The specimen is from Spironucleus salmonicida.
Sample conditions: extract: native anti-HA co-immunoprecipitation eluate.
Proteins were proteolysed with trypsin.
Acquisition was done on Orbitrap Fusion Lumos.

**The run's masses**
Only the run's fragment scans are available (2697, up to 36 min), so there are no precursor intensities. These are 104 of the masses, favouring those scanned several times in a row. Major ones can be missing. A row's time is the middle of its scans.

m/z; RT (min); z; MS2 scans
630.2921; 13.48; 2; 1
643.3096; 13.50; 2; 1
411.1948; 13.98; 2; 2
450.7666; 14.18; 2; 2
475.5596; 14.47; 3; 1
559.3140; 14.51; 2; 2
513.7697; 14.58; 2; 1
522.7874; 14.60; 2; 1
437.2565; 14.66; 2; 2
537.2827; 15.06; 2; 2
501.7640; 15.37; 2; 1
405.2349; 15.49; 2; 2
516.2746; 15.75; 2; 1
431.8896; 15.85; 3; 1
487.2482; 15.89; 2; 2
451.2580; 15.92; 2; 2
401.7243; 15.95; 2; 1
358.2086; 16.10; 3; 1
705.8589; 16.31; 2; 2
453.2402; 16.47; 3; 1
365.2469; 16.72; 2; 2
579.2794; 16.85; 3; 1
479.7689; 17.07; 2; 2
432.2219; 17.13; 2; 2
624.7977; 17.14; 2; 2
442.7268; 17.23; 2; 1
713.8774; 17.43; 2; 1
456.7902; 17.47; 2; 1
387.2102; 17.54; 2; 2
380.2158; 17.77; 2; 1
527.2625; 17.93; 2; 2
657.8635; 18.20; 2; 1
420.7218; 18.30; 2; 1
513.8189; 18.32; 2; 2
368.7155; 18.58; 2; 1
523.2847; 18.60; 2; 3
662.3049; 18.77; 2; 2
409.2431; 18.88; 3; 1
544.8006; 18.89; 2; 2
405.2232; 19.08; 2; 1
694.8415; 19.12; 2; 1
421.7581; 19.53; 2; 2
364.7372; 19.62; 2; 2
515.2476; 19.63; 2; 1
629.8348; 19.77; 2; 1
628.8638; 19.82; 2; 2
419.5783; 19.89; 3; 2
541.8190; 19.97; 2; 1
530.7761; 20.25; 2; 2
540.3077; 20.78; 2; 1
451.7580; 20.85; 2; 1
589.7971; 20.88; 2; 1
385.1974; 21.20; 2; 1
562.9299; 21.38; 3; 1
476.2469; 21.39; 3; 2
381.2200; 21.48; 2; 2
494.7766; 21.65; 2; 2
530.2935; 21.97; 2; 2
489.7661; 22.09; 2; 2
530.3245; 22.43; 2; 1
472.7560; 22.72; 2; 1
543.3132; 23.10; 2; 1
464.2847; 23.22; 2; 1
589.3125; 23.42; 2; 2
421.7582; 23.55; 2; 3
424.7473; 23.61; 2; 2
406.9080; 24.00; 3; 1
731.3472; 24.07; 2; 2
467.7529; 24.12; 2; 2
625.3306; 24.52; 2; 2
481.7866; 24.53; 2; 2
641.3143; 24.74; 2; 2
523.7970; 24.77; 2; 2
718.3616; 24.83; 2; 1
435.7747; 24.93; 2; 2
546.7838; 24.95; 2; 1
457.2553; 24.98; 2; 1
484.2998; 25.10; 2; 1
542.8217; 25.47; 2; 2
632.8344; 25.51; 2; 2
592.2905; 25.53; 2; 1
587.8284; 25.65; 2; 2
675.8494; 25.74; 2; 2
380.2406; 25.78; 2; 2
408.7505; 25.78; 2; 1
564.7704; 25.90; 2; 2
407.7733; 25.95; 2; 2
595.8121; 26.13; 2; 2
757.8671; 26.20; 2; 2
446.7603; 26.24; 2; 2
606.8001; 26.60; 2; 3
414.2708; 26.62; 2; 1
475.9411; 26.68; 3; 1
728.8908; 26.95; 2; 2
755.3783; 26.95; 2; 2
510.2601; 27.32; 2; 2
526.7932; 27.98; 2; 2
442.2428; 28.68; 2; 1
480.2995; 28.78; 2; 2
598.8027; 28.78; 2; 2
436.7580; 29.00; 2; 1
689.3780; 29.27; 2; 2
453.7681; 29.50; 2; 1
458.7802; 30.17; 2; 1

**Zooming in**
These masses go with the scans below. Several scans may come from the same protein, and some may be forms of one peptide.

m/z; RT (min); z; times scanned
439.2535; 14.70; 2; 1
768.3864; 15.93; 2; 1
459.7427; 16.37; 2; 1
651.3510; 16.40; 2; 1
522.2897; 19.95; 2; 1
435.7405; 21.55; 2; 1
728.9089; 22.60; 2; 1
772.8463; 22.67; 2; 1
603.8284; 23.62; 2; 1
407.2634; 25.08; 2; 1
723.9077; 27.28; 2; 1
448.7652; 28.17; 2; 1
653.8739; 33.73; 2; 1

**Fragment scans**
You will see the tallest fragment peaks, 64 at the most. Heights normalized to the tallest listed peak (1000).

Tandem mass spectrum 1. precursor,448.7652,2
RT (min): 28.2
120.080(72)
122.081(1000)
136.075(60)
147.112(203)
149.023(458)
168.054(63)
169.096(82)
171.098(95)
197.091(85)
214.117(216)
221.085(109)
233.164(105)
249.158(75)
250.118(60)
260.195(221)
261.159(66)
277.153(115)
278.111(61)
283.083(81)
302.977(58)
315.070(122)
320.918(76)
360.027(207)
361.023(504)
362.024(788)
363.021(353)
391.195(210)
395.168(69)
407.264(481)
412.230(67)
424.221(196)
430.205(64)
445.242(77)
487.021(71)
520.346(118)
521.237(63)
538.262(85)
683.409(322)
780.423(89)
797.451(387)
Assigned peaks: y1 = 147.11 | y2 = 260.20 | y3 = 407.26 | y4 = 520.35 | y5 = 683.41 | y6 = 797.45 | b2 = 214.12 | y6-NH3 = 780.42 | b2-NH3 = 197.09 | NYI internal = 391.20 | YIF internal = 424.22 | NYIF internal = 538.26 | imm F = 120.08 | imm Y = 136.08
Putative IDs:
- VNYIFLK	50%
- VNYIFIK	50%

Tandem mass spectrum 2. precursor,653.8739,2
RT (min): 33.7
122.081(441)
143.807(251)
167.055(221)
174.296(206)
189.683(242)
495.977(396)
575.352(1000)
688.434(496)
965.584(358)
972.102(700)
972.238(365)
Assigned peaks: y5 = 575.35 | y6 = 688.43
Putative IDs:
- VDQYLLPIAFK	60%
- anything else	40%

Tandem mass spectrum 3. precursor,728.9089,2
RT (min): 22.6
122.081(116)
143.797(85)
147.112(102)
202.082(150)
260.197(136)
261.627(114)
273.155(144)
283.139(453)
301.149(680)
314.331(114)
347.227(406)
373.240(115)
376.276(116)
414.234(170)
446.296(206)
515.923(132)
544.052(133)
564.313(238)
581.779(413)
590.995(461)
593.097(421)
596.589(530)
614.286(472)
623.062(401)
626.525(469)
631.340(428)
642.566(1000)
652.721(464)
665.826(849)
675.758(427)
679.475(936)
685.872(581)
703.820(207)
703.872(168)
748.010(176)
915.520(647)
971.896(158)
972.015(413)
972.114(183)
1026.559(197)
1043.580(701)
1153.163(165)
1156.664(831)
Assigned peaks: y1 = 147.11 | y2 = 260.20 | y3 = 347.23 | y4 = 446.30 | y8 = 915.52 | y9 = 1043.58 | y10 = 1156.66 | b2 = 202.08 | b3 = 301.15 | b4 = 414.23 | y9-NH3 = 1026.56 | b3-H2O = 283.14 | a3 = 273.16
Putative IDs:
- NSVIQNQQVVSIK	99%

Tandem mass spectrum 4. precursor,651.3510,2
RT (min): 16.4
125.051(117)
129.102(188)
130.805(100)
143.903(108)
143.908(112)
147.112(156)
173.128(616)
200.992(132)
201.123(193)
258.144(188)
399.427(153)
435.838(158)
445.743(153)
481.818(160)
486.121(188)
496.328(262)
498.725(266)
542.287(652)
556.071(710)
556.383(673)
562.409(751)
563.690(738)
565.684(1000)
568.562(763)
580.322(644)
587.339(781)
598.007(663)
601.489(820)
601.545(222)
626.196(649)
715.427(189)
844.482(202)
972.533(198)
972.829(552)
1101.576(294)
Assigned peaks: y1 = 147.11 | y5 = 587.34 | y6 = 715.43 | y7 = 844.48 | y8 = 972.53 | y9 = 1101.58 | b2 = 201.12 | y1-H2O = 129.10 | y2-H2O = 258.14 | y9-H2O²⁺ = 542.29 | a2 = 173.13
Putative IDs:
- SLEQEKPLTEK	99%

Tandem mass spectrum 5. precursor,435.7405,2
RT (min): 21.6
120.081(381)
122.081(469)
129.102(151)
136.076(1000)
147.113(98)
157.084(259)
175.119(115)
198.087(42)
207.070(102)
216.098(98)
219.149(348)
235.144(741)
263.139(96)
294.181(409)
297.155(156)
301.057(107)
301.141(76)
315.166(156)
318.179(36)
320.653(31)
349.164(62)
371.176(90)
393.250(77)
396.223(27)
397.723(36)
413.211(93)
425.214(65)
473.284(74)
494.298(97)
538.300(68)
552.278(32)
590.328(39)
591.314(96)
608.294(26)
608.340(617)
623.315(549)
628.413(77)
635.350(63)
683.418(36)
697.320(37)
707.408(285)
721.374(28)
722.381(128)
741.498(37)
Assigned peaks: y1 = 147.11 | y2 = 294.18 | y3 = 393.25 | y4 = 494.30 | y5 = 608.34 | y6 = 707.41 | b2 = 263.14 | y1-H2O = 129.10 | y5-H2O = 590.33 | y5-NH3 = 591.31 | a2 = 235.14 | NT-H2O internal = 198.09 | NT internal = 216.10 | VNT-H2O internal = 297.16 | VNT internal = 315.17 | imm F = 120.08 | imm Y = 136.08
Putative IDs:
- YVNTVFK	99%

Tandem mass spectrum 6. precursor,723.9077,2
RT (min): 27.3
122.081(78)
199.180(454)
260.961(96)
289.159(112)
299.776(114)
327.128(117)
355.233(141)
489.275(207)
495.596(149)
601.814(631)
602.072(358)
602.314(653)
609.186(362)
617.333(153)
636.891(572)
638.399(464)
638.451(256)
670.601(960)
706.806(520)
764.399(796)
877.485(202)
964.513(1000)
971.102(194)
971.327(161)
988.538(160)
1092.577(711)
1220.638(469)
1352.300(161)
Assigned peaks: y2 = 289.16 | y4 = 489.28 | y5 = 617.33 | y6 = 764.40 | y7 = 877.49 | y8 = 964.51 | y9 = 1092.58 | y10 = 1220.64 | b3 = 355.23 | y10-H2O²⁺ = 601.81 | y10-NH3²⁺ = 602.31 | a2 = 199.18
Putative IDs:
- LIQQSIFQTVNR	99%

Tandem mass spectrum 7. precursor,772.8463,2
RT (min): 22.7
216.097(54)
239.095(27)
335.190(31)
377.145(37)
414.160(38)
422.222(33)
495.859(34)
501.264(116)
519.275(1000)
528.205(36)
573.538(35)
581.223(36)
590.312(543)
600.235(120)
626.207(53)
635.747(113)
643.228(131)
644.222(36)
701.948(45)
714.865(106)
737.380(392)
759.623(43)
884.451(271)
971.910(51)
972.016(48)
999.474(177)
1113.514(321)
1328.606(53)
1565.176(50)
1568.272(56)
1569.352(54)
Assigned peaks: y3 = 335.19 | y4 = 422.22 | y5 = 519.28 | y6 = 590.31 | y7 = 737.38 | y8 = 884.45 | y9 = 999.47 | y10 = 1113.51 | y12 = 1328.61 | y5-H2O = 501.26 | b4-H2O = 414.16 | b5-H2O = 528.21 | b6-H2O = 643.23 | SQ internal = 216.10 | NDF internal = 377.15
Putative IDs:
- ESSQNDFFAPSTSK	99%

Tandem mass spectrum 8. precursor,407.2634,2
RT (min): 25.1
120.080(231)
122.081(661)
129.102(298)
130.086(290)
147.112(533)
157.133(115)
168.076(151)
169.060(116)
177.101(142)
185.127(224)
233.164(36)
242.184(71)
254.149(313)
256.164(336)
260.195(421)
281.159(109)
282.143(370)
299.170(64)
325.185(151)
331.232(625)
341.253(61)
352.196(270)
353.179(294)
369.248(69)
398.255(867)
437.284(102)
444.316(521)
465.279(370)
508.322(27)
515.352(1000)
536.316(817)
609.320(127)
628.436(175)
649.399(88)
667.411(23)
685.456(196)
Assigned peaks: y1 = 147.11 | y2 = 260.20 | y3 = 331.23 | y4 = 444.32 | y5 = 515.35 | y6 = 628.44 | y7 = 685.46 | b3 = 299.17 | b7 = 667.41 | y1-H2O = 129.10 | y1-NH3 = 130.09 | y2-H2O = 242.18 | b2-H2O = 168.08 | b2-NH3 = 169.06 | b3-H2O = 281.16 | b3-NH3 = 282.14 | b4-H2O = 352.20 | b4-NH3 = 353.18 | b5-H2O = 465.28 | b6-H2O = 536.32 | b7-H2O = 649.40 | parent-H2O²⁺ = 398.26 | IA-CO internal = 157.13 | IA internal = 185.13 | ALA internal = 256.16 | IALA internal = 369.25
Putative IDs:
- QGIALALK	99%

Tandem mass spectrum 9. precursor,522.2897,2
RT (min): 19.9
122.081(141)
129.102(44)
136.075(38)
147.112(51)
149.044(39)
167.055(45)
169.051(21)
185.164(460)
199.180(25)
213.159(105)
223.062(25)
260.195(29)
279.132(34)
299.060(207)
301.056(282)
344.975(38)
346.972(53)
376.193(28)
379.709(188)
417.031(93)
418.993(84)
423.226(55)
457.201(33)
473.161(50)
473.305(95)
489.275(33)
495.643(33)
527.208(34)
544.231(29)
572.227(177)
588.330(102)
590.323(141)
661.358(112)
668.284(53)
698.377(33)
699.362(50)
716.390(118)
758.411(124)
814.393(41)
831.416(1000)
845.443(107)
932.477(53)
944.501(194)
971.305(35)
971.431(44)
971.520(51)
Assigned peaks: y1 = 147.11 | y2 = 260.20 | y4 = 473.31 | y5 = 588.33 | y6 = 716.39 | y7 = 831.42 | y8 = 944.50 | b2 = 213.16 | y1-H2O = 129.10 | y6-H2O = 698.38 | y6-NH3 = 699.36 | y7-NH3 = 814.39 | b6-NH3 = 668.28 | a2 = 185.16 | QDNV internal = 457.20 | DQDN internal = 473.16
Putative IDs:
- VIDQDNVLK	99%
Another precursor seems to contribute: LSSPATLNSR [z=2] - y3 = 376.19 | y4 = 489.28 | y5 = 590.32 | y6 = 661.36 | y7 = 758.41 | y8 = 845.44 | y9 = 932.48

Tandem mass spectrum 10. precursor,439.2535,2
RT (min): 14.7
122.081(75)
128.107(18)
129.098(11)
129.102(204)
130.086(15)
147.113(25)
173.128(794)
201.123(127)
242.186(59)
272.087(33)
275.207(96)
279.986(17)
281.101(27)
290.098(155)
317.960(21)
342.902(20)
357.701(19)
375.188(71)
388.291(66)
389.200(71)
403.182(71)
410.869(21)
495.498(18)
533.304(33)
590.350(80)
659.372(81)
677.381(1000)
Assigned peaks: y1 = 147.11 | y2 = 275.21 | y3 = 388.29 | y5 = 590.35 | y6 = 677.38 | b2 = 201.12 | b4 = 375.19 | y1-H2O = 129.10 | y1-NH3 = 130.09 | y6-H2O = 659.37 | a2 = 173.13 | LK internal = 242.19 | SSD-H2O internal = 272.09 | SSD internal = 290.10 | ISSD internal = 403.18
Putative IDs:
- SISSDLKK	95%

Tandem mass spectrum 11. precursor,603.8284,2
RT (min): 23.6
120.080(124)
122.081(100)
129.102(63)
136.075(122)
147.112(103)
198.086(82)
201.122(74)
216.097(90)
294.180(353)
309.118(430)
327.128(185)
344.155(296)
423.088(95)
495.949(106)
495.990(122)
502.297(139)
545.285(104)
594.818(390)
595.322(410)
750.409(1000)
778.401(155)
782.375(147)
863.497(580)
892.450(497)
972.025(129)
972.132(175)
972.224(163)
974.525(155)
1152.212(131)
Assigned peaks: y1 = 147.11 | y2 = 294.18 | y6 = 750.41 | y7 = 863.50 | b2 = 216.10 | b3 = 344.16 | y1-H2O = 129.10 | y8-NH3 = 974.53 | b2-H2O = 198.09 | b3-NH3 = 327.13 | b7-H2O = 782.38 | parent-H2O²⁺ = 594.82 | LS internal = 201.12 | imm F = 120.08 | parent-H2O²⁺ isotope = 595.32
Putative IDs:
- QSQLSQQIFK	99%

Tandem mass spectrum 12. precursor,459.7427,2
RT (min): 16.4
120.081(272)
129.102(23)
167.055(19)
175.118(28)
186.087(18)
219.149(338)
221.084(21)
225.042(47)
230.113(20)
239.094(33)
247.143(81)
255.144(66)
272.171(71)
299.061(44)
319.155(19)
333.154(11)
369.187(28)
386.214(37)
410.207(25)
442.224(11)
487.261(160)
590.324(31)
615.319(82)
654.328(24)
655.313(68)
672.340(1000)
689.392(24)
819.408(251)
Assigned peaks: y1 = 175.12 | y2 = 272.17 | y3 = 386.21 | y4 = 487.26 | y5 = 615.32 | y6 = 672.34 | y7 = 819.41 | y7²⁺ = 410.21 | b2 = 247.14 | y2-NH3 = 255.14 | y3-NH3 = 369.19 | y6-H2O = 654.33 | y6-NH3 = 655.31 | a2 = 219.15 | GQ internal = 186.09 | QT internal = 230.11 | FGQ internal = 333.15 | imm F = 120.08
Putative IDs:
- VFGQTNPR	99%

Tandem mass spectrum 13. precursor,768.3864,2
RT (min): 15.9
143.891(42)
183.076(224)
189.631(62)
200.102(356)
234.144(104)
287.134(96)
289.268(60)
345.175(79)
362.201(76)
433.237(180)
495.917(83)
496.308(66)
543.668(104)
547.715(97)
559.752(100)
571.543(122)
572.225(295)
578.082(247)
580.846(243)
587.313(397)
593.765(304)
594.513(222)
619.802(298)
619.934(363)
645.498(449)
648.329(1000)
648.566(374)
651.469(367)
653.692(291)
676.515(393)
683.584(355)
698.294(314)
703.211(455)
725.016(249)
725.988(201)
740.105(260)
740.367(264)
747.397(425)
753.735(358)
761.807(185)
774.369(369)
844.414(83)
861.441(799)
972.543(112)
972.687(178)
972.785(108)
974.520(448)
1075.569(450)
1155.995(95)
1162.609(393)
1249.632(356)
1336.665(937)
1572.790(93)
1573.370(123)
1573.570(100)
Assigned peaks: y2 = 234.14 | y3 = 362.20 | y4 = 433.24 | y6 = 648.33 | y7 = 747.40 | y8 = 861.44 | y9 = 974.52 | y10 = 1075.57 | y11 = 1162.61 | y12 = 1249.63 | y13 = 1336.67 | b2 = 200.10 | b3 = 287.13 | y3-NH3 = 345.18 | y8-NH3 = 844.41 | b2-NH3 = 183.08
Putative IDs:
- AQSSSTLNVSQAQSK	99%

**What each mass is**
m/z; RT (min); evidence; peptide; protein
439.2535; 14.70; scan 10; SISSDLKK; Uncharacterized protein (A0A9P8LW77)
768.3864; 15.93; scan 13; AQSSSTLNVSQAQSK; Uncharacterized protein (A0A9P8LW77)
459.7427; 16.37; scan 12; VFGQTNPR; Uncharacterized protein (A0A9P8LW77)
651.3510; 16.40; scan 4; SLEQEKPLTEK; Cilia- and flagella-associated protein 58 central coiled coil domain-containing protein (V6LCU2)
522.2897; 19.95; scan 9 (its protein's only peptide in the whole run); VIDQDNVLK; Serine/threonine-protein phosphatase (V6LJP9) (rests on one peptide)
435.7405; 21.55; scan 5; YVNTVFK; Uncharacterized protein (A0A9P8LW77)
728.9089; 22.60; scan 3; NSVIQNQQVVSIK; Uncharacterized protein (A0A9P8LW77)
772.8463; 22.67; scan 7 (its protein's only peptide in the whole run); ESSQNDFFAPSTSK; Uncharacterized protein (V6LPG0) (rests on one peptide)
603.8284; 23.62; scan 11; QSQLSQQIFK; Cilia- and flagella-associated protein 58 central coiled coil domain-containing protein (V6LCU2)
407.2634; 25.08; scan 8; QGIALALK; Uncharacterized protein (A0A9P8LW77)
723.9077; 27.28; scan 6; LIQQSIFQTVNR; Uncharacterized protein (A0A9P8LW77)
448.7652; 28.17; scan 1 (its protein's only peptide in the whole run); VNYIFLK (I or L uncertain); Uncharacterized protein (V6LXN3) (rests on one peptide)
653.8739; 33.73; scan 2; VDQYLLPIAFK (uncertain); Uncharacterized protein (A0A9P8LW77), if the peptide is right

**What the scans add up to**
- Scans 3, 5, 6, 8, 10, 12 and 13: 7 peptides of Uncharacterized protein (SS50377_23042, A0A9P8LW77). These scans cover residues 162-176, 438-445, 465-471, 496-503, 524-531, 996-1008 and 1094-1105 of its 1250 residues. Scan 2 may belong here too.
- Scans 4 and 11: 2 peptides of Cilia- and flagella-associated protein 58 central coiled coil domain-containing protein (SS50377_19225, V6LCU2). These scans cover residues 78-87 and 342-352 of its 976 residues.